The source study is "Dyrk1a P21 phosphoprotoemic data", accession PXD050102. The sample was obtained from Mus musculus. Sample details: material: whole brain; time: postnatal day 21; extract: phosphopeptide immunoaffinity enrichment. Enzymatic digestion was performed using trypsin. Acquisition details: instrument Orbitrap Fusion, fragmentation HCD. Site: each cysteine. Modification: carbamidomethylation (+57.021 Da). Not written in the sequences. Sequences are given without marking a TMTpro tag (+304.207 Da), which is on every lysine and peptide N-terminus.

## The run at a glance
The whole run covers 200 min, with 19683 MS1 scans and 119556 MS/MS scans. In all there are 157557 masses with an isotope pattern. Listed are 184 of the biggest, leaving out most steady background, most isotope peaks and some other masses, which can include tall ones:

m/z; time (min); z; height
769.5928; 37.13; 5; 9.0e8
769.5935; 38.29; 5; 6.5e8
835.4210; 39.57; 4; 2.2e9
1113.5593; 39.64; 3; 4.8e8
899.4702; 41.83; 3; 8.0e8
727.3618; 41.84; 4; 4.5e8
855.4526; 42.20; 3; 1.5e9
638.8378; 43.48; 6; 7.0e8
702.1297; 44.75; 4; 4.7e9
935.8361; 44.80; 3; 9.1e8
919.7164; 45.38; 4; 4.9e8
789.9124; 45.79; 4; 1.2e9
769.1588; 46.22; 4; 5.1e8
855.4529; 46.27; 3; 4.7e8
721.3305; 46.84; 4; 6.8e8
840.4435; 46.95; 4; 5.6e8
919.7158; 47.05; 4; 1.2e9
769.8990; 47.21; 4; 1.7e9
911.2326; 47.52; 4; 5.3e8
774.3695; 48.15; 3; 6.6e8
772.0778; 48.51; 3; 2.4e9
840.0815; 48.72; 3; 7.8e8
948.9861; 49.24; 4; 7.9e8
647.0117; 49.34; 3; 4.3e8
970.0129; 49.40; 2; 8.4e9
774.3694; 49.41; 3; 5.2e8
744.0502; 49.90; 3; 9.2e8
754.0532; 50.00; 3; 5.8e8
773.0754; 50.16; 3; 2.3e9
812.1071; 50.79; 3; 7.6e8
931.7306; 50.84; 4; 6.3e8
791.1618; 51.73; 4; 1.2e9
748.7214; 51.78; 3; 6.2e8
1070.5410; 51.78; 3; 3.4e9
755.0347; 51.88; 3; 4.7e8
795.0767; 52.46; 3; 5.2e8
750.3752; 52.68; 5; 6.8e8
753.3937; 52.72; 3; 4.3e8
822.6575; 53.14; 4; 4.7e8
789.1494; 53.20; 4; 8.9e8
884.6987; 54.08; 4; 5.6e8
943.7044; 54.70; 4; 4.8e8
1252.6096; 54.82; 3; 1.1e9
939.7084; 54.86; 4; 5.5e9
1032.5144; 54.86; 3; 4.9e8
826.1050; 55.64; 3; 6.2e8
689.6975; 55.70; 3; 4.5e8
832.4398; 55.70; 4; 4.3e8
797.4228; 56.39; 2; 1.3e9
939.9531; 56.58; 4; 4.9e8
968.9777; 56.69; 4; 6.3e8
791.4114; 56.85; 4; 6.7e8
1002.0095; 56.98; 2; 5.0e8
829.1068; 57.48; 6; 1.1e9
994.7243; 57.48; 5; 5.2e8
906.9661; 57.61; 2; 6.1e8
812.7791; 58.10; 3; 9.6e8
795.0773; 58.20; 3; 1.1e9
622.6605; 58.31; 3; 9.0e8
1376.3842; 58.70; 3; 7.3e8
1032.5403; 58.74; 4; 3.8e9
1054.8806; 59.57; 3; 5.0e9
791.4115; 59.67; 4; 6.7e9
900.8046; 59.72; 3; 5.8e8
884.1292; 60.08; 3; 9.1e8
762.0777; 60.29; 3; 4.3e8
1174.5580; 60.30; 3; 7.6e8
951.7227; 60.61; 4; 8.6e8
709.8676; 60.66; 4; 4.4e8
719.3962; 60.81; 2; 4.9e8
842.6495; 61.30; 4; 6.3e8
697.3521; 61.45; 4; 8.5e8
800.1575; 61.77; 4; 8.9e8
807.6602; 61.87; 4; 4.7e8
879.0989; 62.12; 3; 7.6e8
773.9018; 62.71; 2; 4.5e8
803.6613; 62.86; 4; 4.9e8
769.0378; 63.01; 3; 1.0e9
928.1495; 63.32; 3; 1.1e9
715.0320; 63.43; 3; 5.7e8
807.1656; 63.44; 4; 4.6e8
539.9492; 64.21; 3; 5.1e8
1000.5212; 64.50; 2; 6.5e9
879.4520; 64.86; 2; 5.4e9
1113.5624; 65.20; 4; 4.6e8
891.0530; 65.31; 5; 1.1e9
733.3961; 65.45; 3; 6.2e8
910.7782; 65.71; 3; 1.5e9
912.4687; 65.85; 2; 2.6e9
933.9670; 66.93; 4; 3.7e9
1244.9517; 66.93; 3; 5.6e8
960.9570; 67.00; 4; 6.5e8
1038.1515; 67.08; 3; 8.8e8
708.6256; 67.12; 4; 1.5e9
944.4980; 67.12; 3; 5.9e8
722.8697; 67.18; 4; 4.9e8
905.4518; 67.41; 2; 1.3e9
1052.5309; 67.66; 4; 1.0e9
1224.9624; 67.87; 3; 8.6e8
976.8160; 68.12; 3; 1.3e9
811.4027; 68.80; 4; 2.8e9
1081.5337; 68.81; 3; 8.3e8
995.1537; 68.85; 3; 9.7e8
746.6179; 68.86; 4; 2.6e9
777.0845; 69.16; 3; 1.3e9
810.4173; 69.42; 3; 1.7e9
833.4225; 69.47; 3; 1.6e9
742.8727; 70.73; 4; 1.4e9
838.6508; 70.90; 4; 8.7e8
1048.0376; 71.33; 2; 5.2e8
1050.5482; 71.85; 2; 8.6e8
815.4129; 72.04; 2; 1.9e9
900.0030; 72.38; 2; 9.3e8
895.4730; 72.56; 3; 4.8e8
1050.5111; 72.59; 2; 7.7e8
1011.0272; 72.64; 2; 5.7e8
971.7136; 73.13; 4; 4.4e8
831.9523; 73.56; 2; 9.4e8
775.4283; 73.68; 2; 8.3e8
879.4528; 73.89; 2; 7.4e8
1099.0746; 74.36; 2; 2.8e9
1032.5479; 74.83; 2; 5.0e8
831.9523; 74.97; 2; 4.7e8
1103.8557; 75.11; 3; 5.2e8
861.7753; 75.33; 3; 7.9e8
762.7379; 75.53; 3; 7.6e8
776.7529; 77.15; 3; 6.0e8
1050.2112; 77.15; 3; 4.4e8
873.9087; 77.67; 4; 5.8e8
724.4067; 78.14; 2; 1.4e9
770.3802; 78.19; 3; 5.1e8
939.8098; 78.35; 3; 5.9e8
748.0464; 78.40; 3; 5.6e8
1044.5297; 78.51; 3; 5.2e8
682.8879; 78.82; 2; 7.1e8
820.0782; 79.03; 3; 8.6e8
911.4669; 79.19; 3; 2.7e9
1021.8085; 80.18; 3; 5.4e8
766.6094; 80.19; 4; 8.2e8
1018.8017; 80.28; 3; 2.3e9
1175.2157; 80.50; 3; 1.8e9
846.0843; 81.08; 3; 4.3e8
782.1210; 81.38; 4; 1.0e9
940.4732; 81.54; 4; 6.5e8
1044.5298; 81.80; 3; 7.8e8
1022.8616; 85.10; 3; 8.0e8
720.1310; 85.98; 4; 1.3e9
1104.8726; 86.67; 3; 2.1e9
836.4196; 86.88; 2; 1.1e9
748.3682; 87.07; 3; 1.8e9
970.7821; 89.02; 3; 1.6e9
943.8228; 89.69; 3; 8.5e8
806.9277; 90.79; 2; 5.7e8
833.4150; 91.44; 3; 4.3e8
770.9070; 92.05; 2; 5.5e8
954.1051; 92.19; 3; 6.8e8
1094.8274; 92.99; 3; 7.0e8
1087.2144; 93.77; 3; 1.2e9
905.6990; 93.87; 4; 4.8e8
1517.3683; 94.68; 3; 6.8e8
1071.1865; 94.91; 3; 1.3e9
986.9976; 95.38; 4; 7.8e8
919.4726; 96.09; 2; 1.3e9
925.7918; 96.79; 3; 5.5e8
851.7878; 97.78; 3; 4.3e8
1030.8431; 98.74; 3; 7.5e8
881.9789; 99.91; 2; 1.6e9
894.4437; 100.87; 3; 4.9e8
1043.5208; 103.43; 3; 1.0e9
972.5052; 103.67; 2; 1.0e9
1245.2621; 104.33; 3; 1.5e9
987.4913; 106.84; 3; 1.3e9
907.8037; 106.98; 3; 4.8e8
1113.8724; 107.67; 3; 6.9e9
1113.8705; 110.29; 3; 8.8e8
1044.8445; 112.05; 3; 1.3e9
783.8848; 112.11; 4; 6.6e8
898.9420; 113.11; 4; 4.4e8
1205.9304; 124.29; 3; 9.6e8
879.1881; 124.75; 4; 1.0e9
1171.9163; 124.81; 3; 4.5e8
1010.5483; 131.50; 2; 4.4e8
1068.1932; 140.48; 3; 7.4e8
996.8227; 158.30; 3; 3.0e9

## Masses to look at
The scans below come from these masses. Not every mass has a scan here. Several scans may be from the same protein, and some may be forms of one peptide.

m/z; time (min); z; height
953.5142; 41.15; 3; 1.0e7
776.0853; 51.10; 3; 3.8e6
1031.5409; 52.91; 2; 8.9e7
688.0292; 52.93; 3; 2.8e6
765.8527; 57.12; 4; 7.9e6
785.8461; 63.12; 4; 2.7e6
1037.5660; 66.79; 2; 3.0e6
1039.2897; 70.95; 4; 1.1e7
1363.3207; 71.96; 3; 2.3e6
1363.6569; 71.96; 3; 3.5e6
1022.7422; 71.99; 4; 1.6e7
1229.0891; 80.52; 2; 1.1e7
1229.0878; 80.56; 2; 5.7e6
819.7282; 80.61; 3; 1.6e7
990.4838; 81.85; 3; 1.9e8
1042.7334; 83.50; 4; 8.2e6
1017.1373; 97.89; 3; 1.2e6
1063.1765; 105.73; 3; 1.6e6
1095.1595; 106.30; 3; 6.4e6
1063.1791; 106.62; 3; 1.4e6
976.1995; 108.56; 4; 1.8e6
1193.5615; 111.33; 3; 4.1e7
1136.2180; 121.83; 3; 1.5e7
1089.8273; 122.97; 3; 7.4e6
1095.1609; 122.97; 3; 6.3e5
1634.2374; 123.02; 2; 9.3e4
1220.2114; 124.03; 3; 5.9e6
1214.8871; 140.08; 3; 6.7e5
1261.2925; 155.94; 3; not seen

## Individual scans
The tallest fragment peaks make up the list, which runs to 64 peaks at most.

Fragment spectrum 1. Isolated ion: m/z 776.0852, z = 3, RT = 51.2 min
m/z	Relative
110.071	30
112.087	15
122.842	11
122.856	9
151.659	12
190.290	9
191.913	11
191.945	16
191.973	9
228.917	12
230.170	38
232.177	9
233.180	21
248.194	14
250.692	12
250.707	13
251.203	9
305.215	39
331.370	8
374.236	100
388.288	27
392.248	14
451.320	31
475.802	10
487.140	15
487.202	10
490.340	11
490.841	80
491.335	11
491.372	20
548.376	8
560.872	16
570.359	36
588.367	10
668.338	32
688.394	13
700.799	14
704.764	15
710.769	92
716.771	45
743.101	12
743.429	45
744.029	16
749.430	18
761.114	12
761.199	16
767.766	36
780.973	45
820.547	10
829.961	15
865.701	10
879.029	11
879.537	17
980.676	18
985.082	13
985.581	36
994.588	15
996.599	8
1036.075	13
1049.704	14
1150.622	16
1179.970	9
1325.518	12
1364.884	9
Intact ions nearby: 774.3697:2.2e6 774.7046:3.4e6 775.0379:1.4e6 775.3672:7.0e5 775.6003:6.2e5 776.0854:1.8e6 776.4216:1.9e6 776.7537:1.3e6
Call: S(ph)PVPSQQAS(ph)PKK (confidence 99%)
Protein: Protein piccolo (Pclo, Q9QYX7)
Peak identities: {"y3++": 490.84, "y9-H3PO4++": 780.97, "prec-H3PO4+++": 743.43, "cleaved tag": 305.22, "b3-H3PO4": 570.36, "b3": 668.34, "y1": 451.32, "y3": 980.68, "y11-H3PO4++ iso1": 879.54, "y5-H3PO4++": 560.87, "y9++": 829.96, "y4-H3PO4": 1049.70, "y11-H3PO4++": 879.03}

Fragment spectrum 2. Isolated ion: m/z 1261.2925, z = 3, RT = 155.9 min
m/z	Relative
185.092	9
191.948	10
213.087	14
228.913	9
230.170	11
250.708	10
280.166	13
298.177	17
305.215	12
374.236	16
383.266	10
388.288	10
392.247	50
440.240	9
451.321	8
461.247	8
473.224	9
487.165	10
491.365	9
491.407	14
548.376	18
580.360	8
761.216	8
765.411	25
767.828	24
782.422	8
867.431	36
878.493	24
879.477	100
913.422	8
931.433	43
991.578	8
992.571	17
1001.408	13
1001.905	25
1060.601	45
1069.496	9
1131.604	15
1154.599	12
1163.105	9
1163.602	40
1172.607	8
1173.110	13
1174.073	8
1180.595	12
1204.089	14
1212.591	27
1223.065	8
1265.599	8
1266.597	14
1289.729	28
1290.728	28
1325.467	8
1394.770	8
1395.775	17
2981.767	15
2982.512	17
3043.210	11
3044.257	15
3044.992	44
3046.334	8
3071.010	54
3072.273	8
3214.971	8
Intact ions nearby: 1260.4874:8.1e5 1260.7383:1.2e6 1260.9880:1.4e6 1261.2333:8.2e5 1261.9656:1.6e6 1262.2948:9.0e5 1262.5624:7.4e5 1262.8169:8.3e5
Call: S(ph)PQGLSDTGYSSDGISGSLGEIPSLIPSDEK (confidence 50%); SPQGLS(ph)DTGYSSDGISGSLGEIPSLIPSDEK (confidence 35%)
These differ only in where the modification sits.
Protein: Protein piccolo (Pclo, Q9QYX7)
Peak identities (first sequence): {"y5": 879.48, "b5": 867.43, "y9 iso1": 1290.73, "y9": 1289.73, "cleaved tag": 305.22, "y5++": 440.24, "b7": 1069.50, "y2": 580.36, "y1": 451.32, "y4": 782.42}

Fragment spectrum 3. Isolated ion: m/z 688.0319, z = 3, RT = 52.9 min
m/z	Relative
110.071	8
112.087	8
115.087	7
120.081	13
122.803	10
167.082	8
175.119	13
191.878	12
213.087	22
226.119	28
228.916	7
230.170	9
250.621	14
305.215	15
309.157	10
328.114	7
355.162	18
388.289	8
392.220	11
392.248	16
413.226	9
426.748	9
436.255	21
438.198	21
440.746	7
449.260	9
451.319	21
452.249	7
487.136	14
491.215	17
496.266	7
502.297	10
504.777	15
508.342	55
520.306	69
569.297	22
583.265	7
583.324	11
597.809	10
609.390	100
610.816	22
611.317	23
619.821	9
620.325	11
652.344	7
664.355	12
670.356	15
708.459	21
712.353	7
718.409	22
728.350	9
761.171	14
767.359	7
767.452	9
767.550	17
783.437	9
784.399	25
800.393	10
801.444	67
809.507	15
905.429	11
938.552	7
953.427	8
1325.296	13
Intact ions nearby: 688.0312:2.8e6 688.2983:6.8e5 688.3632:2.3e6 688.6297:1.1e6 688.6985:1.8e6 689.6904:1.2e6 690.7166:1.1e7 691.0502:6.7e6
Call: SQPTT(ph)PQETVTGK (confidence 98%)
Protein: Protein piccolo (Pclo, Q9QYX7)
Peak identities: {"y3": 609.39, "b2": 520.31, "b5-H3PO4": 801.44, "y2": 508.34, "b4": 718.41, "y4": 708.46, "y1": 451.32, "PQE internal": 355.16, "b1": 392.25, "cleaved tag": 305.22, "y5": 809.51, "b2-H2O": 502.30, "y6": 938.55}

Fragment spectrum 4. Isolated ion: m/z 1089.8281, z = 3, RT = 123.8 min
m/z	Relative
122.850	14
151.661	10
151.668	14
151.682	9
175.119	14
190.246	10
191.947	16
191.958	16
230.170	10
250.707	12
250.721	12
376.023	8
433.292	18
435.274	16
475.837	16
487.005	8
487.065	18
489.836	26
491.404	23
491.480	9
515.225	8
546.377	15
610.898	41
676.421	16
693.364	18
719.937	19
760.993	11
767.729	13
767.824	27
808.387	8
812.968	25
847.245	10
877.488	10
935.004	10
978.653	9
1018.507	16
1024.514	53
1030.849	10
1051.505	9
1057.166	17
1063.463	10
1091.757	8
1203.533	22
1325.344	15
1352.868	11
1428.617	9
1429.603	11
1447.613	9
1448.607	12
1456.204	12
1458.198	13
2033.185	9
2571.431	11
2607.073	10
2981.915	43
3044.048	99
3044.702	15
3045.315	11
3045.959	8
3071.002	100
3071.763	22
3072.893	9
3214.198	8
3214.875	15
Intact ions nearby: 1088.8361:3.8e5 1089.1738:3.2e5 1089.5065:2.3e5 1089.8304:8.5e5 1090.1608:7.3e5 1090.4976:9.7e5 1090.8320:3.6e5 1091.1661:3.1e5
Call: KQIIEMSADEDAS(ph)GS(ph)EDEEFIR (confidence 99%)
Protein: Protein piccolo (Pclo, Q9QYX7)
Peak identities: {"b5++": 610.90, "b3++": 489.84, "b9++": 812.97, "b7++": 719.94, "b2++": 433.29, "y5": 693.36, "prec-H3PO4+++": 1057.17, "y3": 435.27, "b6++": 676.42, "b4++": 546.38, "y1": 175.12, "b11++": 935.00, "b10++": 877.49, "y6": 808.39, "b4": 1091.76}

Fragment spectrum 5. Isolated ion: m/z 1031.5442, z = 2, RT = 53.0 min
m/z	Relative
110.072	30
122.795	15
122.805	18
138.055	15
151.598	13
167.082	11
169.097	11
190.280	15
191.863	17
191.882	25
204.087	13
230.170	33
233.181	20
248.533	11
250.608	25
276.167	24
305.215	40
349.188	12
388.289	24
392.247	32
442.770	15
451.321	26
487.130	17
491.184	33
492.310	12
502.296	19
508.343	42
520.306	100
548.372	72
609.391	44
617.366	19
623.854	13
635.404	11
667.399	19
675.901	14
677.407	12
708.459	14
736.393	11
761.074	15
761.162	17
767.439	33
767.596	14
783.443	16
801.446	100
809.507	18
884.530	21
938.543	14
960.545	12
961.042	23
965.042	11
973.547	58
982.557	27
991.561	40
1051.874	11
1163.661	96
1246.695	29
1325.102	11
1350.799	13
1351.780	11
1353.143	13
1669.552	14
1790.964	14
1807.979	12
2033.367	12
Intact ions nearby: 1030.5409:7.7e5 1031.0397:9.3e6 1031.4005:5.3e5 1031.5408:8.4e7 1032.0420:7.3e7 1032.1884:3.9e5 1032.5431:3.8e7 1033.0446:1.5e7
Same neutral mass as scan 3, at another charge and at about the same time. The peaks in common include that scan's b1, b2, y1, y2, y3, y4, y5 and y6.
Call: SQPTT(ph)PQETVTGK (confidence 98%)
Protein: Protein piccolo (Pclo, Q9QYX7)
Peak identities: {"b2": 520.31, "b5-H3PO4": 801.45, "y8": 1163.66, "y3": 609.39, "y2": 508.34, "cleaved tag": 305.22, "b1": 392.25, "y9-H3PO4": 1246.70, "prec-H3PO4++": 982.56, "y1": 451.32, "b2-H2O": 502.30, "y5": 809.51, "y6": 938.54, "y4": 708.46, "y9-H3PO4++": 623.85, "a2": 492.31}

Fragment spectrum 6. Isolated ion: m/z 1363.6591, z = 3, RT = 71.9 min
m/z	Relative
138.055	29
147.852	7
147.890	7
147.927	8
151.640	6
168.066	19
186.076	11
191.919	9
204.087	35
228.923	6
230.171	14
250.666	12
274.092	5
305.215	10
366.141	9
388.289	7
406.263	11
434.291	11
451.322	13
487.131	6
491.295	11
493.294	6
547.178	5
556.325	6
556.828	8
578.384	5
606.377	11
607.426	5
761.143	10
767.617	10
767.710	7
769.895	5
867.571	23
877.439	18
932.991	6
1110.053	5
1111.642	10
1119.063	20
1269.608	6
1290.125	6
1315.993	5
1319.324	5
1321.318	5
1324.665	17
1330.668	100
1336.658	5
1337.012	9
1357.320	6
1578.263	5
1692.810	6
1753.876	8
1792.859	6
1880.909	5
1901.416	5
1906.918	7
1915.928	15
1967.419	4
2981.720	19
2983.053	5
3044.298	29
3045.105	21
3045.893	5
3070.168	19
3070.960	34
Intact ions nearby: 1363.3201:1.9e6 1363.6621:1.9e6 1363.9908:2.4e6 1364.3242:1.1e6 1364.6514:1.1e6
Call: TSIGSSSSEEYKQEDSQGS(ph)GEDEDFIRK isolated at M+1 (confidence 80%); TSIGSSSSEEYKQEDS(ph)QGSGEDEDFIRK isolated at M+1 (confidence 10%)
These differ only in where the modification sits.
Protein: Protein piccolo (Pclo, Q9QYX7)
Peak identities (first sequence): {"prec-H3PO4+++": 1330.67, "y4": 867.57, "b15++": 1119.06, "y13-H3PO4++": 877.44, "y1": 451.32, "b3": 606.38, "y4++": 434.29, "b1": 406.26, "y6": 1111.64, "cleaved tag": 305.22, "y13-H3PO4": 1753.88, "y6++ iso1": 556.83, "y27-H3PO4++": 1792.86, "b12++": 932.99, "b10": 1269.61, "prec-H2O+++": 1357.32, "b2": 493.29, "y6++": 556.33, "y25-H3PO4++": 1692.81, "a3": 578.38, "y11-H3PO4++": 769.90, "b15-H2O++": 1110.05, "y2": 607.43}

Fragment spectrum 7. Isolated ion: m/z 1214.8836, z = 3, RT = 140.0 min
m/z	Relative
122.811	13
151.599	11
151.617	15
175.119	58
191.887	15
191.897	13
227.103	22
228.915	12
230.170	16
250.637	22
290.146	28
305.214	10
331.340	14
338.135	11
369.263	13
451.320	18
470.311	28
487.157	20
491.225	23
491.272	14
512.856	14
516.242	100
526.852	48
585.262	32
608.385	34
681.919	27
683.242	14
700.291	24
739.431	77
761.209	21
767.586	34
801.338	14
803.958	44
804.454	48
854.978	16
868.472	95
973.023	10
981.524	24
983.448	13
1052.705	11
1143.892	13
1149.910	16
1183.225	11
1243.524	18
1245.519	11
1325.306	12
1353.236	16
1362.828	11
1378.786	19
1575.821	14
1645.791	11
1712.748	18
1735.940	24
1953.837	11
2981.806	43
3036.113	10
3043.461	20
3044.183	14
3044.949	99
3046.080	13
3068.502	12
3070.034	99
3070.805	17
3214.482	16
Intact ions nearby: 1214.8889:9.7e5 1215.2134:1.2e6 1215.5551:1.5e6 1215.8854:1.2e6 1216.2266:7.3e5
Call: KTTLYFDEEPELEMES(ph)LTDS(ph)PEDR (confidence 98%)
Protein: Protein piccolo (Pclo, Q9QYX7)
Peak identities: {"y4": 516.24, "b9++": 868.47, "b7++": 739.43, "y1": 175.12, "b8++ iso1": 804.45, "b4++": 526.85, "b8++": 803.96, "b5++": 608.39, "y5-H3PO4": 585.26, "b3++": 470.31, "y2": 290.15, "b6++": 681.92, "b11++": 981.52, "y6-H3PO4": 700.29, "b9": 1735.94, "EP internal": 227.10, "y5": 683.24, "y7-H3PO4": 801.34, "b1++": 369.26, "b6": 1362.83, "b4": 1052.71, "cleaved tag": 305.21}

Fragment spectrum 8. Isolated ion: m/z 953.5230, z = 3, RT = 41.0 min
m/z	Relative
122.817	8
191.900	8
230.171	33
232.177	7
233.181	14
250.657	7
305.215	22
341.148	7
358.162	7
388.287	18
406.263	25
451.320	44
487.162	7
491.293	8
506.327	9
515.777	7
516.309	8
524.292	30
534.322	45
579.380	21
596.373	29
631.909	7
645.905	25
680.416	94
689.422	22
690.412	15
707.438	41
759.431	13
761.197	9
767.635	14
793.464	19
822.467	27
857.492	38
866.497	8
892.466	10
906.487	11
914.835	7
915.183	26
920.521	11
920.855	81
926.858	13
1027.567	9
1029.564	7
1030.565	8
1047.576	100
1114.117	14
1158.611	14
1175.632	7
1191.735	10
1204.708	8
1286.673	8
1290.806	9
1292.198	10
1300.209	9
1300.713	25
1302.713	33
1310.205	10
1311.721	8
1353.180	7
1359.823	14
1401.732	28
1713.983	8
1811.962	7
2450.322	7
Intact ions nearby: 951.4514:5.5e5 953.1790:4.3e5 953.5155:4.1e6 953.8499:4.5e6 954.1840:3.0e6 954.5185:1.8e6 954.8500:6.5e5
Call: TQPQKVS(ph)PEQPQDQQK (confidence 90%)
Protein: Protein piccolo (Pclo, Q9QYX7)
Peak identities: {"y6": 1047.58, "b7-H3PO4++": 680.42, "prec-H3PO4+++": 920.86, "b2": 534.32, "y1": 451.32, "y3": 707.44, "b10-H3PO4++": 857.49, "y6++": 524.29, "b5++": 596.37, "y9": 1401.73, "y4": 822.47, "b1": 406.26, "b6++": 645.91, "cleaved tag": 305.22, "y2": 579.38, "b9-H3PO4++": 793.46, "y3-NH3": 690.41, "b7-H3PO4": 1359.82, "y14-H3PO4++": 1114.12, "y7-NH3": 1158.61, "b4": 759.43, "b10++": 906.49, "b5": 1191.74, "b13-H3PO4++": 1027.57, "a2": 506.33, "b6": 1290.81, "b10-H3PO4": 1713.98, "y6-H2O iso1": 1030.57, "b2-H2O": 516.31, "y8-H2O": 1286.67, "y6-H2O": 1029.56, "y7": 1175.63, "b10": 1811.96, "PQD internal": 341.15, "y6-NH3++": 515.78}

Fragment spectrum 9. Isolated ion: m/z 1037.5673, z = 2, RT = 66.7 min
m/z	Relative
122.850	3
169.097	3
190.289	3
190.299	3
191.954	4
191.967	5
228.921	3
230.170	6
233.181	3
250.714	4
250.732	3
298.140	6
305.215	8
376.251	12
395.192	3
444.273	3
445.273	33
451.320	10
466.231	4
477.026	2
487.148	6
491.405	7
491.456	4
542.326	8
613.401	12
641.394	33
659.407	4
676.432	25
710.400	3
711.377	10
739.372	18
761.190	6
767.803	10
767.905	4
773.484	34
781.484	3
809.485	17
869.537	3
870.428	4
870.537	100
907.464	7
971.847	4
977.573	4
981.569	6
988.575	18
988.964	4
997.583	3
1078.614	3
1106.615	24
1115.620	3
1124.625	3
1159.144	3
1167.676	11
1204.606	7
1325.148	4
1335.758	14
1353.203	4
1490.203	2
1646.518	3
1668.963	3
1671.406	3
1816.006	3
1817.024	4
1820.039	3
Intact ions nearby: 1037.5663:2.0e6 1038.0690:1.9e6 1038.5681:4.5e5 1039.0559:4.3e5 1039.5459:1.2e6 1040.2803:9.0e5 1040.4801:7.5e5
Call: AS(ph)PVPAPAEPPPQK (confidence 99%)
Protein: Protein piccolo (Pclo, Q9QYX7)
Peak identities: {"y5": 870.54, "y4": 773.48, "b4-H3PO4": 641.39, "b2-H3PO4": 445.27, "y3": 676.43, "b9-H3PO4": 1106.62, "prec-H3PO4++": 988.58, "b4": 739.37, "b6-H3PO4": 809.49, "y10": 1335.76, "b1": 376.25, "y8": 1167.68, "a4": 711.38, "y1": 451.32, "b3-H3PO4": 542.33, "cleaved tag": 305.22, "b6": 907.46, "y6-H2O": 981.57, "PAE internal": 298.14, "b8-H3PO4": 977.57, "y3-NH3": 659.41, "PAPAE internal": 466.23, "PA internal": 169.10, "PAEP internal": 395.19}

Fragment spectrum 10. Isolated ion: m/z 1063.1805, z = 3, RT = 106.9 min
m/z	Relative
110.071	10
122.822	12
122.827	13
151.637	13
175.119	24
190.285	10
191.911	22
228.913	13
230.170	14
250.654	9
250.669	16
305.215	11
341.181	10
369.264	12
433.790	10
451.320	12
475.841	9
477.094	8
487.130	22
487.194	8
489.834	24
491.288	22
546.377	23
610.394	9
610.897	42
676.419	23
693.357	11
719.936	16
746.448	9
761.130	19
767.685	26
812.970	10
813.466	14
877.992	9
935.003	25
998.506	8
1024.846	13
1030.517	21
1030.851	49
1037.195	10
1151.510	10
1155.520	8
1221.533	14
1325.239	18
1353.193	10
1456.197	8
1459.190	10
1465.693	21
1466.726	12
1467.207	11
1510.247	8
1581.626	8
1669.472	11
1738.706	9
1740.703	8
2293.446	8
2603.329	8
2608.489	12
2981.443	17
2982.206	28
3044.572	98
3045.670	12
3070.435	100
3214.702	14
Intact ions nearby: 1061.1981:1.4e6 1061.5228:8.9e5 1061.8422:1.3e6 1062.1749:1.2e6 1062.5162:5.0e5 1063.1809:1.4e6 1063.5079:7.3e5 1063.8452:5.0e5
Call: KQIIEMSADEDASGS(ph)EDEEFIR (confidence 45%); KQIIEMSADEDAS(ph)GSEDEEFIR (confidence 45%)
These differ only in where the modification sits.
Protein: Protein piccolo (Pclo, Q9QYX7)
Peak identities (first sequence): {"prec-H3PO4+++ iso1": 1030.85, "b5++": 610.90, "b11++": 935.00, "y1": 175.12, "b3++": 489.83, "b6++": 676.42, "b4++": 546.38, "prec-H3PO4+++": 1030.52, "b7++": 719.94, "y11-H3PO4": 1221.53, "b9++ iso1": 813.47, "b1++": 369.26, "cleaved tag": 305.22, "y5": 693.36, "b9++": 812.97, "y16-H3PO4": 1738.71, "b8-H2O++": 746.45}

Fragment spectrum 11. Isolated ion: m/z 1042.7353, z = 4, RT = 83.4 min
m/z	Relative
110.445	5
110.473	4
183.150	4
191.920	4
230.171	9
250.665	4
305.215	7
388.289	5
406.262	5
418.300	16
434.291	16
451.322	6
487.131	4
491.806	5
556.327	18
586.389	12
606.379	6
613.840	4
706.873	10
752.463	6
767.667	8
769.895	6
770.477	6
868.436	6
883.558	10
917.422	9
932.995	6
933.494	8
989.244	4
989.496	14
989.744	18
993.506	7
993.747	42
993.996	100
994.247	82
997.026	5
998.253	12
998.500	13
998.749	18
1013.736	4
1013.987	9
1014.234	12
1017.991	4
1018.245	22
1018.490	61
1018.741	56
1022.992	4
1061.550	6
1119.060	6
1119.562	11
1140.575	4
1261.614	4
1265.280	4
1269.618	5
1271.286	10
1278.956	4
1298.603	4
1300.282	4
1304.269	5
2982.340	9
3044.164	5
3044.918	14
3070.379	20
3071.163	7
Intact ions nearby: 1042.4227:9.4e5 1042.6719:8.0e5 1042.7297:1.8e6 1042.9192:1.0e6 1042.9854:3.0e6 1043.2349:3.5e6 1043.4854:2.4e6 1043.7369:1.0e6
Call: TSIGSSSSEEYKQEDS(ph)QGS(ph)GEDEDFIRK (confidence 99%)
Protein: Protein piccolo (Pclo, Q9QYX7)
Peak identities: {"prec-H3PO4++++ iso1": 1018.49, "prec-H3PO4++++ iso2": 1018.74, "prec-H3PO4++++": 1018.25, "y6++": 556.33, "y4++": 434.29, "b15++ iso1": 1119.56, "y9++": 706.87, "y13-H3PO4++": 917.42, "b12++ iso1": 933.49, "cleaved tag": 305.22, "b12++": 933.00, "y11-H3PO4++": 769.90, "b14++": 1061.55, "b15++": 1119.06, "y1": 451.32, "b3": 606.38, "b1": 406.26, "b13++": 997.03, "y5++": 491.81, "b10": 1269.62, "b9": 1140.58, "y7++": 613.84}

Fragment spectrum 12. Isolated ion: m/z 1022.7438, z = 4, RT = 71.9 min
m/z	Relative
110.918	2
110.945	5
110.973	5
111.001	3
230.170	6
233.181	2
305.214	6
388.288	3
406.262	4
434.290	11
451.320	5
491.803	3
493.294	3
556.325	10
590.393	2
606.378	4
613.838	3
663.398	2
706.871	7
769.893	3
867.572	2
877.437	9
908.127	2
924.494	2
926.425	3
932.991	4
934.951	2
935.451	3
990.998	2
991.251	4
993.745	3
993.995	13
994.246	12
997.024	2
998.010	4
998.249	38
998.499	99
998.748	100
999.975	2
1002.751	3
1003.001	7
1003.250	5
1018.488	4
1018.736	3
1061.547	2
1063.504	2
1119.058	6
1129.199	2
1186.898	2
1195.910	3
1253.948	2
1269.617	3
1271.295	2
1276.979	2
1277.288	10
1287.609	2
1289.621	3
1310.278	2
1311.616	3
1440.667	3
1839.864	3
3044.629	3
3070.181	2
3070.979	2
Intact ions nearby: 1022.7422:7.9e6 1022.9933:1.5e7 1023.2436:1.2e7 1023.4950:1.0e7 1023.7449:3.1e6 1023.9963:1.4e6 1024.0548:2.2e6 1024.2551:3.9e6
Against scan 11, this peptide measures about 79.97 Da lighter. Recurring here: scan 11's b14++, b15++, y1, y4++, y5++, y6++, y7++ and y9++.
Call: TSIGSSSSEEYKQEDSQGS(ph)GEDEDFIRK (confidence 95%)
Protein: Protein piccolo (Pclo, Q9QYX7)
Peak identities: {"prec-H3PO4++++ iso2": 998.75, "prec-H3PO4++++ iso1": 998.50, "prec-H3PO4++++": 998.25, "y4++": 434.29, "y6++": 556.33, "y13-H3PO4++": 877.44, "y9++": 706.87, "b15++": 1119.06, "cleaved tag": 305.21, "y1": 451.32, "b1": 406.26, "b3": 606.38, "b12++": 932.99, "prec-NH3++++": 1018.49, "y11-H3PO4++": 769.89, "y7++": 613.84, "y5++": 491.80, "b2": 493.29, "prec-NH3++++ iso1": 1018.74, "y14-H3PO4++ iso1": 935.45, "b19-H3PO4++": 1289.62, "b10": 1269.62, "y13++": 926.43, "b13++": 997.02, "b14++": 1061.55, "b7": 924.49, "y4": 867.57, "y14-H3PO4++": 934.95, "b4": 663.40, "y16-H3PO4++": 1063.50, "y2-NH3": 590.39}

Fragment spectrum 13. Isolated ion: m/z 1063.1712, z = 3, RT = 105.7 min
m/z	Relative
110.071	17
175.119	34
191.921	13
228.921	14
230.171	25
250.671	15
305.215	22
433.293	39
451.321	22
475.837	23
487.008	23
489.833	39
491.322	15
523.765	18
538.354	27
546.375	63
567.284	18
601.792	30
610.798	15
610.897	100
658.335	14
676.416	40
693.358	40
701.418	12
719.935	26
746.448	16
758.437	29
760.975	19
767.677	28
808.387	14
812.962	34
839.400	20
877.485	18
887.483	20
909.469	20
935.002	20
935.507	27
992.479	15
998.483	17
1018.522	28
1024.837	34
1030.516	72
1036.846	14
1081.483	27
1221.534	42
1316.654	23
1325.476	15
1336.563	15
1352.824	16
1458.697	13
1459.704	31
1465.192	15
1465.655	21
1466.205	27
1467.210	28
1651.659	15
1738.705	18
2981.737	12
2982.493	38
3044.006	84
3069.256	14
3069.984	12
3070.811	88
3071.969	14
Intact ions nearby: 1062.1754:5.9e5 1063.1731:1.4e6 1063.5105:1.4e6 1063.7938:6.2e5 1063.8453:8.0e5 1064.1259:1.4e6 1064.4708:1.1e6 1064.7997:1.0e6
Compared with scan 4, the neutral mass is about 79.97 Da lighter. Shared peaks include that scan's b6++, b7++, b9++, b10++, b11++, y1, y5 and y6.
Call: KQIIEMSADEDAS(ph)GSEDEEFIR (confidence 95%)
Protein: Protein piccolo (Pclo, Q9QYX7)
Peak identities: {"b5++": 610.90, "prec-H3PO4+++": 1030.52, "b4++": 546.38, "y11-H3PO4": 1221.53, "y5": 693.36, "b6++": 676.42, "b3++": 489.83, "b2++": 433.29, "b9++": 812.96, "y1": 175.12, "b11++ iso1": 935.51, "y9": 1081.48, "b7++": 719.94, "cleaved tag": 305.22, "b11++": 935.00, "b10++": 877.49, "y16-H3PO4": 1738.71, "b8-H2O++": 746.45, "y12-H3PO4": 1336.56, "y15-H3PO4": 1651.66, "y6": 808.39}

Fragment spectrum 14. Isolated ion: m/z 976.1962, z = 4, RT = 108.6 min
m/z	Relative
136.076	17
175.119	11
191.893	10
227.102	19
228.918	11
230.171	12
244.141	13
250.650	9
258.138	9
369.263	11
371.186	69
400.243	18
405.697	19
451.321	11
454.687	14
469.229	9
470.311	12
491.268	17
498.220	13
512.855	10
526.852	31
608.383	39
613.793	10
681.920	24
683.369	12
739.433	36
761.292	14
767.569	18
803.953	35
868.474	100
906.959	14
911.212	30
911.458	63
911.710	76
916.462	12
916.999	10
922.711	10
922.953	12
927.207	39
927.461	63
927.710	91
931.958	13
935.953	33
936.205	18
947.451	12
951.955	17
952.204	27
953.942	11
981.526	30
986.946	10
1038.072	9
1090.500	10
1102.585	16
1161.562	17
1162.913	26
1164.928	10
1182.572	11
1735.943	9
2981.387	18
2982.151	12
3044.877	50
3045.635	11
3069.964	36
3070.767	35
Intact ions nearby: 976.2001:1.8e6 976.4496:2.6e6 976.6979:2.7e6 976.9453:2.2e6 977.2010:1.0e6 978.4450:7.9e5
Relative to scan 7, this peptide measures about 259.13 Da heavier. Shared peaks include scan 7's b5++, b6++, b7++, b8++, b9, b9++, b11++ and y1.
Call: KTTLYFDEEPELEM(ox)ESLTDS(ph)PEDRS(ph)R (confidence 98%)
Protein: Protein piccolo (Pclo, Q9QYX7)
Peak identities: {"b9++": 868.47, "y6-H3PO4++": 371.19, "b5++": 608.38, "b7++": 739.43, "b8++": 803.95, "b4++": 526.85, "b11++": 981.53, "b6++": 681.92, "y3-H3PO4": 400.24, "Imm-Y": 136.08, "b13++": 1102.59, "y7-H3PO4++": 454.69, "y3": 498.22, "y2-H3PO4": 244.14, "b3++": 470.31, "b1++": 369.26, "y1": 175.12, "b10++": 917.00, "y4-H3PO4++": 258.14, "b12++": 1038.07, "EPEL internal": 469.23, "b9": 1735.94}

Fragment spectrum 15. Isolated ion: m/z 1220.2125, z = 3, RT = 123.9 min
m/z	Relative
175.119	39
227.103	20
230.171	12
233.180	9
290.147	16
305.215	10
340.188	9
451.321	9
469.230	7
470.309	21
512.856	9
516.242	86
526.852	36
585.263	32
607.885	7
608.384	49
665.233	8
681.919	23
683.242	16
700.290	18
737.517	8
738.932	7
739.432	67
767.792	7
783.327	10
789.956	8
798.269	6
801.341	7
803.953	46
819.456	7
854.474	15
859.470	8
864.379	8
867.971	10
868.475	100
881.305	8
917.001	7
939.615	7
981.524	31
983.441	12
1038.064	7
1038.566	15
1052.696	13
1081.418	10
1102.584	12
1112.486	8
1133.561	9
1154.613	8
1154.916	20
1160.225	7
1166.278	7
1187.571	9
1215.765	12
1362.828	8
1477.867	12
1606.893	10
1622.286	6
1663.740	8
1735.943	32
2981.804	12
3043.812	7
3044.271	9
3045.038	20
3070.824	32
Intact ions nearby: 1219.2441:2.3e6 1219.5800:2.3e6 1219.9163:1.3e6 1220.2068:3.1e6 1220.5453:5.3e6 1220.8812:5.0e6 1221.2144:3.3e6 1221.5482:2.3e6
Against scan 7, this peptide measures about 15.99 Da heavier. The peaks in common include that scan's b8++, b9, b9++, b11++, y1, y2, y4 and y5.
Call: KTTLYFDEEPELEM(ox)ES(ph)LTDS(ph)PEDR (confidence 65%); KTTLYFDEEPELEM(ox)ESLT(ph)DS(ph)PEDR (confidence 35%)
These differ only in where the modification sits.
Protein: Protein piccolo (Pclo, Q9QYX7)
Peak identities (first sequence): {"b9++": 868.48, "y4": 516.24, "b7++": 739.43, "b5++": 608.38, "b8++": 803.95, "y1": 175.12, "b4++": 526.85, "b9": 1735.94, "y5-H3PO4": 585.26, "b11++": 981.52, "b6++": 681.92, "b3++": 470.31, "EP internal": 227.10, "y6-H3PO4": 700.29, "y5": 683.24, "y2": 290.15, "b12++ iso1": 1038.57, "b4": 1052.70, "b7": 1477.87, "b5": 1215.77, "b13++": 1102.58, "cleaved tag": 305.22, "y9-H3PO4": 1081.42, "b8": 1606.89, "PEL internal": 340.19, "y7-H2O": 881.31, "y5-H2O": 665.23, "b6": 1362.83, "b9-H2O++": 859.47, "b1": 737.52, "b12++": 1038.06, "b3": 939.62, "EPEL internal": 469.23, "y7-H3PO4": 801.34, "b10++": 917.00, "y6": 798.27}

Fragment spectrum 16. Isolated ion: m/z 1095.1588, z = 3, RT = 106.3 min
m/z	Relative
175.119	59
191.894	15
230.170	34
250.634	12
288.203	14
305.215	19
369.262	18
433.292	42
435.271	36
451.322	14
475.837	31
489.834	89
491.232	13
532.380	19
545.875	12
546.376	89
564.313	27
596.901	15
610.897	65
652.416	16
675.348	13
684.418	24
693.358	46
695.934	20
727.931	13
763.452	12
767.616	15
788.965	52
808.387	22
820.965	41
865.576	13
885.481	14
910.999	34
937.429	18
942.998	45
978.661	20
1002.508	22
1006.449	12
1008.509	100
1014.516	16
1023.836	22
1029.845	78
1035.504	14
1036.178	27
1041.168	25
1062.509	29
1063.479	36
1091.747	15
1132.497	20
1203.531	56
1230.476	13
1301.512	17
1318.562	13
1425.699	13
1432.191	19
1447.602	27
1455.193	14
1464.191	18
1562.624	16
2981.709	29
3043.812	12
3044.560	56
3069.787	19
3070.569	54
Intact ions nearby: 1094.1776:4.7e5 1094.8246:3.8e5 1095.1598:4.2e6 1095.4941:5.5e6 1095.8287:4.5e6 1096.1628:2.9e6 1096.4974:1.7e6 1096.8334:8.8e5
Against scan 4, the neutral mass is about 15.99 Da heavier. Recurring here: that scan's b3++, b4, b4++, b5++, y1, y3, y5 and y6. Moved by the same mass, divided by the ion's charge: scan 4's b6++ to 684.42, b7++ to 727.93, b9++ to 820.97, b10++ to 885.48, b11++ to 943.00.
Call: KQIIEM(ox)SADEDAS(ph)GS(ph)EDEEFIR (confidence 99%)
Protein: Protein piccolo (Pclo, Q9QYX7)
Peak identities: {"b3++": 489.83, "b4++": 546.38, "b5++": 610.90, "y1": 175.12, "y5": 693.36, "b11++": 943.00, "b2++": 433.29, "b9++": 820.97, "y9-H3PO4": 1063.48, "y3": 435.27, "prec-H3PO4+++": 1062.51, "y4": 564.31, "b6++": 684.42, "y17-NH3++": 1023.84, "y6": 808.39, "b3": 978.66, "cleaved tag": 305.22, "y7": 937.43, "b1++": 369.26, "y11-H3PO4": 1301.51, "b4": 1091.75, "b10++": 885.48, "y2": 288.20, "y10-H3PO4": 1230.48, "b2": 865.58, "y5-H2O": 675.35, "b7++": 727.93, "y8-H3PO4": 1006.45, "b8++": 763.45}

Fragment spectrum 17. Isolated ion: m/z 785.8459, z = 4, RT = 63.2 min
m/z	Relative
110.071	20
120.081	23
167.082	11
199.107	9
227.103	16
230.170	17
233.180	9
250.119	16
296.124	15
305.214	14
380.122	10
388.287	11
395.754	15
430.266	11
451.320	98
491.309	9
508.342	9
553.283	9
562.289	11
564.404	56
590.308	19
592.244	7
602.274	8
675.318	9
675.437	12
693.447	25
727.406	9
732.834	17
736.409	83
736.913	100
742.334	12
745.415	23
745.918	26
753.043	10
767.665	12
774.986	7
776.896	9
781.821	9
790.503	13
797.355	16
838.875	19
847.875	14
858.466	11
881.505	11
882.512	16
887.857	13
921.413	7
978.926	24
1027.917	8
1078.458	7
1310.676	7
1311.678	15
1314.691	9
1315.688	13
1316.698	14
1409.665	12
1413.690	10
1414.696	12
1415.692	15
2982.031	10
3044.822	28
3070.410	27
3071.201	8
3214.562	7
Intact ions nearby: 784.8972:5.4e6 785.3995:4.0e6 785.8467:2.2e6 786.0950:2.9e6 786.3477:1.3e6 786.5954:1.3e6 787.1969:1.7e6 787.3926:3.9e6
Call: RHS(ph)WHDEDDETFDES(ph)PELK (confidence 99%)
Protein: Protein piccolo (Pclo, Q9QYX7)
Peak identities: {"y1": 451.32, "y2": 564.40, "y3": 693.45, "b13-H3PO4++": 978.93, "Imm-F": 120.08, "Imm-H": 110.07, "y11-NH3++": 838.88, "b9-H3PO4++": 732.83, "b10-H3PO4++": 797.36, "y4++": 395.75, "cleaved tag": 305.21, "b11-H3PO4++": 847.88, "y4": 790.50, "b11-H2O++": 887.86, "y3-H2O": 675.44, "y5-H3PO4++": 430.27, "b8-H3PO4++": 675.32, "b9++": 781.82, "b6-H3PO4++": 553.28, "b13++": 1027.92, "b6++": 602.27, "b12-H3PO4++": 921.41}

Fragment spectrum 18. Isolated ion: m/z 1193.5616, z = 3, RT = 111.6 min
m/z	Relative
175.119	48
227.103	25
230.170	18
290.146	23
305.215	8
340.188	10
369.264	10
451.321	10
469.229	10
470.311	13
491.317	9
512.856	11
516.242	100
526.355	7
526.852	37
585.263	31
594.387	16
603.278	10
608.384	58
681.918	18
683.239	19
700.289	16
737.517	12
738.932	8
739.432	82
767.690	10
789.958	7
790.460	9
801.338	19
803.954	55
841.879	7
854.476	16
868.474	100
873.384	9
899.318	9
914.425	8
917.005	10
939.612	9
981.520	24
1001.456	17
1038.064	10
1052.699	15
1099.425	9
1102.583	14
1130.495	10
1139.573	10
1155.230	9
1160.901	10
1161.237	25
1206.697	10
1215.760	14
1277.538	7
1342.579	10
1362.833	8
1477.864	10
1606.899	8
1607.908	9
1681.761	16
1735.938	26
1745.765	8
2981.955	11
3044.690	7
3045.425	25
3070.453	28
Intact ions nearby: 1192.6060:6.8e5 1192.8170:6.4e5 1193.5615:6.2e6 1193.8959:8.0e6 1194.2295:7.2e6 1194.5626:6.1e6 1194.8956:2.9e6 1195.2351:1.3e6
Compared with scan 7, the neutral mass is about 63.97 Da lighter. The peaks in common include that scan's b8++, b9, b9++, b11++, y1, y2, y4 and y5.
Call: KTTLYFDEEPELEM(ox)ESLTDS(ph)PEDR (confidence 99%)
Protein: Protein piccolo (Pclo, Q9QYX7)
Peak identities: {"b9++": 868.47, "y4": 516.24, "b7++": 739.43, "b5++": 608.38, "b8++": 803.95, "y1": 175.12, "b4++": 526.85, "y5-H3PO4": 585.26, "b9": 1735.94, "b20-H2O": 3045.43, "EP internal": 227.10, "prec-H3PO4+++ iso1": 1161.24, "b11++": 981.52, "y2": 290.15, "y7-H3PO4": 801.34, "y5": 683.24, "b6++": 681.92, "y9-H3PO4": 1001.46, "y6-H3PO4": 700.29, "b4": 1052.70, "b13++": 1102.58, "b5": 1215.76, "b3++": 470.31, "b1": 737.52, "b1++": 369.26, "b7": 1477.86, "prec-H3PO4+++": 1160.90, "y10-H3PO4": 1130.50, "EPEL internal": 469.23, "PEL internal": 340.19, "b10++": 917.01, "b12++": 1038.06, "y15-H3PO4++": 873.38, "y9": 1099.43, "b8 iso1": 1607.91, "b3": 939.61, "y7": 899.32, "b6": 1362.83, "y8-H3PO4": 914.43, "cleaved tag": 305.22, "y15-H3PO4": 1745.77, "b8": 1606.90, "y11-H3PO4": 1277.54}

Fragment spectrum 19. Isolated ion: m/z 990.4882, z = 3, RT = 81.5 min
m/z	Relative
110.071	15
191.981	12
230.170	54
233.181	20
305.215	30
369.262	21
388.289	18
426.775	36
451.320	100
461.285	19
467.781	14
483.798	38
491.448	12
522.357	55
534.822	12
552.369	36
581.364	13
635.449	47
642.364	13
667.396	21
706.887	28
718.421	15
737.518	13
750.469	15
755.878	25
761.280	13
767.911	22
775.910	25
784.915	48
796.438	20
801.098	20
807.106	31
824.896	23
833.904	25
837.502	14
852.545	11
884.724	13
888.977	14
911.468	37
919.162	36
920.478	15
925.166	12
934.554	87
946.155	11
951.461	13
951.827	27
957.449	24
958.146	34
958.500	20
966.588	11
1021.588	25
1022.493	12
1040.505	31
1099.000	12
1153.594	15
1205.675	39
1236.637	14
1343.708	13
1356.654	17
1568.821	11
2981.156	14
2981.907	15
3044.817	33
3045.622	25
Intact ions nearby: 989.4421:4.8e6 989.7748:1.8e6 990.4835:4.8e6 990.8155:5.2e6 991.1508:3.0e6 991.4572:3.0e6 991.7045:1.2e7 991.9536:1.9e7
Call: KDS(ph)FSQESS(ph)PSSPSDLAK (confidence 80%); KDS(ph)FSQES(ph)SPSSPSDLAK (confidence 20%)
These differ only in where the modification sits.
Protein: Protein piccolo (Pclo, Q9QYX7)
Peak identities (first sequence): {"y1": 451.32, "y6": 934.55, "y2": 522.36, "y9": 1205.68, "b2++": 426.78, "cleaved tag": 305.22, "b7-H3PO4++": 706.89, "b7++": 755.88, "y7": 1021.59, "b9-H3PO4++": 833.90, "b1++": 369.26, "b3-H3PO4++": 461.29, "y4": 750.47, "y5": 837.50, "y6++": 467.78, "b1": 737.52, "b6-H3PO4++": 642.36, "b4-H3PO4++": 534.82, "b2": 852.55}

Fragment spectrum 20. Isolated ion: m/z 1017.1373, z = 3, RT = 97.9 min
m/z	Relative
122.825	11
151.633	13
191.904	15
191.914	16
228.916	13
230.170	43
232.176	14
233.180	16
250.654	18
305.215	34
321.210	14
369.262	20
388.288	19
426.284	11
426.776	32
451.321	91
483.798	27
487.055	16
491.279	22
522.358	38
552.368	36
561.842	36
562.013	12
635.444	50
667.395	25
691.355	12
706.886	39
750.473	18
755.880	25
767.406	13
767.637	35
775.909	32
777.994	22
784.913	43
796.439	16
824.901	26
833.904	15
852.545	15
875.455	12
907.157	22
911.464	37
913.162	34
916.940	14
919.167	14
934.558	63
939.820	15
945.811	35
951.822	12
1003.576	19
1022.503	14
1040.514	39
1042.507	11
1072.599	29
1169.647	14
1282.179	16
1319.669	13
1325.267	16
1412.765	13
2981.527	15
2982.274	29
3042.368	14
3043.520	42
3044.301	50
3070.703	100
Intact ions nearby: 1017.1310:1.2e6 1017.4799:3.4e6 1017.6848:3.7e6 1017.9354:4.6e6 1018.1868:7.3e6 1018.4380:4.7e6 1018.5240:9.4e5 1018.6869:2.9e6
Call: KDSFS(ph)QESS(ph)PSS(ph)PSDLAK (confidence 40%); KDS(ph)FSQESS(ph)PSS(ph)PSDLAK (confidence 30%); KDSFS(ph)QES(ph)SPSS(ph)PSDLAK (confidence 10%); KDS(ph)FSQES(ph)SPSS(ph)PSDLAK (confidence 10%)
These differ only in where the modification sits.
Protein: Protein piccolo (Pclo, Q9QYX7)
Peak identities (first sequence): {"y1": 451.32, "y6": 934.56, "y3": 635.44, "b7-H3PO4++": 706.89, "y2": 522.36, "cleaved tag": 305.22, "b2++": 426.78, "b7++": 755.88, "b1++": 369.26, "y7-H3PO4": 1003.58, "y4": 750.47, "b9-H3PO4++": 833.90, "b2": 852.55, "b7-H3PO4": 1412.77, "b6++": 691.36}

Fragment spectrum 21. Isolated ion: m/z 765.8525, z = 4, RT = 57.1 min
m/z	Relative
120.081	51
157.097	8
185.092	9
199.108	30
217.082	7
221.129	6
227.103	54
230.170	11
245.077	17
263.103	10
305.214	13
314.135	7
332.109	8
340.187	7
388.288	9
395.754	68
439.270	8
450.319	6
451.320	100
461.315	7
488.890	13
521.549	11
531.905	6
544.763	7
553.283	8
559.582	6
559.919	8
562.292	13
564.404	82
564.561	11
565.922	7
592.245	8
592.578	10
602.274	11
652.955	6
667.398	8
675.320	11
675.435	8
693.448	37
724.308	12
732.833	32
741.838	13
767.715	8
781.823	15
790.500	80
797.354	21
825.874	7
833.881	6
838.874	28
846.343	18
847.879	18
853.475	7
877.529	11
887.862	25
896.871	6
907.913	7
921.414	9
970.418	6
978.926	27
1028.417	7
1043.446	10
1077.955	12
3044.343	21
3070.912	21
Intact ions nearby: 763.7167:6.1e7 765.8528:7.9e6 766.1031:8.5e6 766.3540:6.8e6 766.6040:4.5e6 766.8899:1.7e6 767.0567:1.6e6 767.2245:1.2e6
Against scan 17, the neutral mass is about 79.97 Da lighter. The peaks in common include scan 17's b6++, b9++, y1, y2, y3, y4 and y4++.
Call: RHS(ph)WHDEDDETFDESPELK (confidence 99%)
Protein: Protein piccolo (Pclo, Q9QYX7)
Peak identities: {"y1": 451.32, "y2": 564.40, "y4": 790.50, "y4++": 395.75, "PE internal": 227.10, "Imm-F": 120.08, "y3": 693.45, "b9-H3PO4++": 732.83, "PE-CO internal": 199.11, "b13-H3PO4++": 978.93, "b11-H2O++": 887.86, "b10-H3PO4++": 797.35, "b11-H3PO4++": 847.88, "b10++": 846.34, "DE internal": 245.08, "b9++": 781.82, "cleaved tag": 305.21, "b8++": 724.31, "b6++": 602.27, "y5": 877.53, "b9+++": 521.55, "b8-H3PO4++": 675.32, "b10+++": 564.56, "FD internal": 263.10, "b14-H3PO4++": 1043.45, "SP internal": 185.09, "b12-H3PO4++": 921.41, "y3-H2O": 675.44, "y5++": 439.27, "b6-H3PO4++": 553.28, "b3-H3PO4": 667.40, "DES internal": 332.11, "SP-CO internal": 157.10, "b1": 461.32, "ESP internal": 314.14, "b5++": 544.76, "ES internal": 217.08, "PEL internal": 340.19, "b4-H3PO4": 853.48, "b11++": 896.87}

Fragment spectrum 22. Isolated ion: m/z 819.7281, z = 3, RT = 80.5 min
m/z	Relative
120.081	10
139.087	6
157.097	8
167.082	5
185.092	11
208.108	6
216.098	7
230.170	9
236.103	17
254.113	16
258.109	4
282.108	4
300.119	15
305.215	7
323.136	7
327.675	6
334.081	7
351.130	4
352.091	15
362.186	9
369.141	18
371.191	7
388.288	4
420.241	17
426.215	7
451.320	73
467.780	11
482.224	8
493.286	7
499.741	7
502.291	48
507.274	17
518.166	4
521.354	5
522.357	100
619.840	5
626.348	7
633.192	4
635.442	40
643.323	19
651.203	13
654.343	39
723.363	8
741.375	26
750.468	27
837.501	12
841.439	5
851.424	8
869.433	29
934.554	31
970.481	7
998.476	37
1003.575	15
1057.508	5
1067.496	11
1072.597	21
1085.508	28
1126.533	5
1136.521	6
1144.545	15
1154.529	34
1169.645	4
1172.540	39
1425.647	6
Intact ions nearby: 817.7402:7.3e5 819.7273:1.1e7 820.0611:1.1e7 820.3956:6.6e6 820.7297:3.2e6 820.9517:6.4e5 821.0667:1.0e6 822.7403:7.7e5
Call: DSFSQESSPSS(ph)PSDLAK (confidence 95%); DSFSQESSPS(ph)SPSDLAK (confidence 5%)
These differ only in where the modification sits.
Protein: Protein piccolo (Pclo, Q9QYX7)
Peak identities (first sequence): {"y2": 522.36, "y1": 451.32, "y7-H3PO4++": 502.29, "y3": 635.44, "b3": 654.34, "b8": 1172.54, "b6": 998.48, "b8-H2O": 1154.53, "y6": 934.55, "b5": 869.43, "b7": 1085.51, "y4": 750.47, "b4": 741.38, "y9++": 643.32, "b2": 507.27, "b1": 420.24, "PSD internal": 300.12, "a8": 1144.55, "PSS(ph) internal": 352.09, "y7-H3PO4": 1003.58, "PSS(ph)PSD internal": 651.20, "y5": 837.50, "y6++": 467.78, "SP internal": 185.09, "b7-H2O": 1067.50, "Imm-F": 120.08, "b4-H2O": 723.36, "SP-CO internal": 157.10, "b5-H2O": 851.42, "SQ internal": 216.10, "PSS(ph)-H2O internal": 334.08, "y16-H3PO4++": 970.48, "a3": 626.35, "cleaved tag": 305.22, "b11-H3PO4": 1425.65, "a5": 841.44, "SP-H2O internal": 167.08, "a7": 1057.51, "QE internal": 258.11, "PSD-H2O internal": 282.11}

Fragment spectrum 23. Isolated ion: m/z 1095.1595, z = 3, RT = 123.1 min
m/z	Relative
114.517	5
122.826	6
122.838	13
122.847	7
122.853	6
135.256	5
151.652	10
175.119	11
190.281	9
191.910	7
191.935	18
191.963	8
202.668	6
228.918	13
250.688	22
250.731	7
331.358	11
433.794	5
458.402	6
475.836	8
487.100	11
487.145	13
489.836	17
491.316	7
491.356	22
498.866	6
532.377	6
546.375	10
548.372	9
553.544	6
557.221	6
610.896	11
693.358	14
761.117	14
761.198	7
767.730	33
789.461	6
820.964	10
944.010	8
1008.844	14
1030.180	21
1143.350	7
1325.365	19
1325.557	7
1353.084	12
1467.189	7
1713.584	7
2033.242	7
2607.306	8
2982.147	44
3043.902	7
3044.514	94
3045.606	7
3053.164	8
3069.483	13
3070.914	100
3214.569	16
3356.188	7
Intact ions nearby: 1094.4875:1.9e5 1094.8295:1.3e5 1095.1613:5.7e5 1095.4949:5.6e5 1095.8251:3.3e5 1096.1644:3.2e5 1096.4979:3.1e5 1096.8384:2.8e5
The same precursor as scan 16, but 17 min later. The peaks in common include that scan's b3++, b4++, b5++, b9++, y1 and y5.
Call: KQIIEM(ox)SADEDAS(ph)GS(ph)EDEEFIR (confidence 85%)
Protein: Protein piccolo (Pclo, Q9QYX7)
Peak identities: {"b3++": 489.84, "y5": 693.36, "y1": 175.12, "b5++": 610.90, "b9++": 820.96, "b4++": 546.38}

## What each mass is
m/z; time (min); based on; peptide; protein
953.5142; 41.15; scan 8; TQPQKVS(ph)PEQPQDQQK; Pclo
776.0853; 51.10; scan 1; S(ph)PVPSQQAS(ph)PKK; Pclo
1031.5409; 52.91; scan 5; SQPTT(ph)PQETVTGK; Pclo
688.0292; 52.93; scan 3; SQPTT(ph)PQETVTGK; Pclo
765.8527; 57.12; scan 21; RHS(ph)WHDEDDETFDESPELK; Pclo
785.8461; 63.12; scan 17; RHS(ph)WHDEDDETFDES(ph)PELK; Pclo
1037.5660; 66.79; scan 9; AS(ph)PVPAPAEPPPQK; Pclo
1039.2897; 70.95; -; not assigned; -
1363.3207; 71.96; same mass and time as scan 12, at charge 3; TSIGSSSSEEYKQEDSQGS(ph)GEDEDFIRK; Pclo
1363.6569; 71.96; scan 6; TSIGSSSSEEYKQEDSQGS(ph)GEDEDFIRK isolated at M+1 (site uncertain); Pclo
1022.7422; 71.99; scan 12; TSIGSSSSEEYKQEDSQGS(ph)GEDEDFIRK; Pclo
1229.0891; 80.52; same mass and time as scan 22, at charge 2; DSFSQESSPSS(ph)PSDLAK (site uncertain); Pclo
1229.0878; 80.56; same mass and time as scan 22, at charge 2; DSFSQESSPSS(ph)PSDLAK (site uncertain); Pclo
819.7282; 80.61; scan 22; DSFSQESSPSS(ph)PSDLAK (site uncertain); Pclo
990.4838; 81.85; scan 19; KDS(ph)FSQESS(ph)PSSPSDLAK (site uncertain); Pclo
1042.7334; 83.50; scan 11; TSIGSSSSEEYKQEDS(ph)QGS(ph)GEDEDFIRK; Pclo
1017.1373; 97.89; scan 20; KDSFS(ph)QESS(ph)PSS(ph)PSDLAK (site uncertain); Pclo
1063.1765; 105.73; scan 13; KQIIEMSADEDAS(ph)GSEDEEFIR; Pclo
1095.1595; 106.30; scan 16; KQIIEM(ox)SADEDAS(ph)GS(ph)EDEEFIR; Pclo
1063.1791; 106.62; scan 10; KQIIEMSADEDASGS(ph)EDEEFIR (site uncertain); Pclo
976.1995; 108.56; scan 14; KTTLYFDEEPELEM(ox)ESLTDS(ph)PEDRS(ph)R; Pclo
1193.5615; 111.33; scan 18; KTTLYFDEEPELEM(ox)ESLTDS(ph)PEDR; Pclo
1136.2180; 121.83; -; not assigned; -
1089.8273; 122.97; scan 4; KQIIEMSADEDAS(ph)GS(ph)EDEEFIR; Pclo
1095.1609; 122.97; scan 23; KQIIEM(ox)SADEDAS(ph)GS(ph)EDEEFIR; Pclo
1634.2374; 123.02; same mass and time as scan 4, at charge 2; KQIIEMSADEDAS(ph)GS(ph)EDEEFIR; Pclo
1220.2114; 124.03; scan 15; KTTLYFDEEPELEM(ox)ES(ph)LTDS(ph)PEDR (site uncertain); Pclo
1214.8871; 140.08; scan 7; KTTLYFDEEPELEMES(ph)LTDS(ph)PEDR; Pclo
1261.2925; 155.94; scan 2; S(ph)PQGLSDTGYSSDGISGSLGEIPSLIPSDEK (site uncertain); Pclo

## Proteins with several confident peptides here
- Scans 1, 2, 3, 4, 5, 6, 7, 8, 9, 10, 11, 12, 13, 14, 15, 16, 17, 18, 19, 20, 21, 22 and 23: 12 peptides of Protein piccolo (Pclo, Q9QYX7). These scans cover residues 617-628, 856-868, 1072-1085, 1292-1322, 1330-1347, 1372-1387, 1466-1514, 1561-1579 and 1623-1648 of its 5068 residues.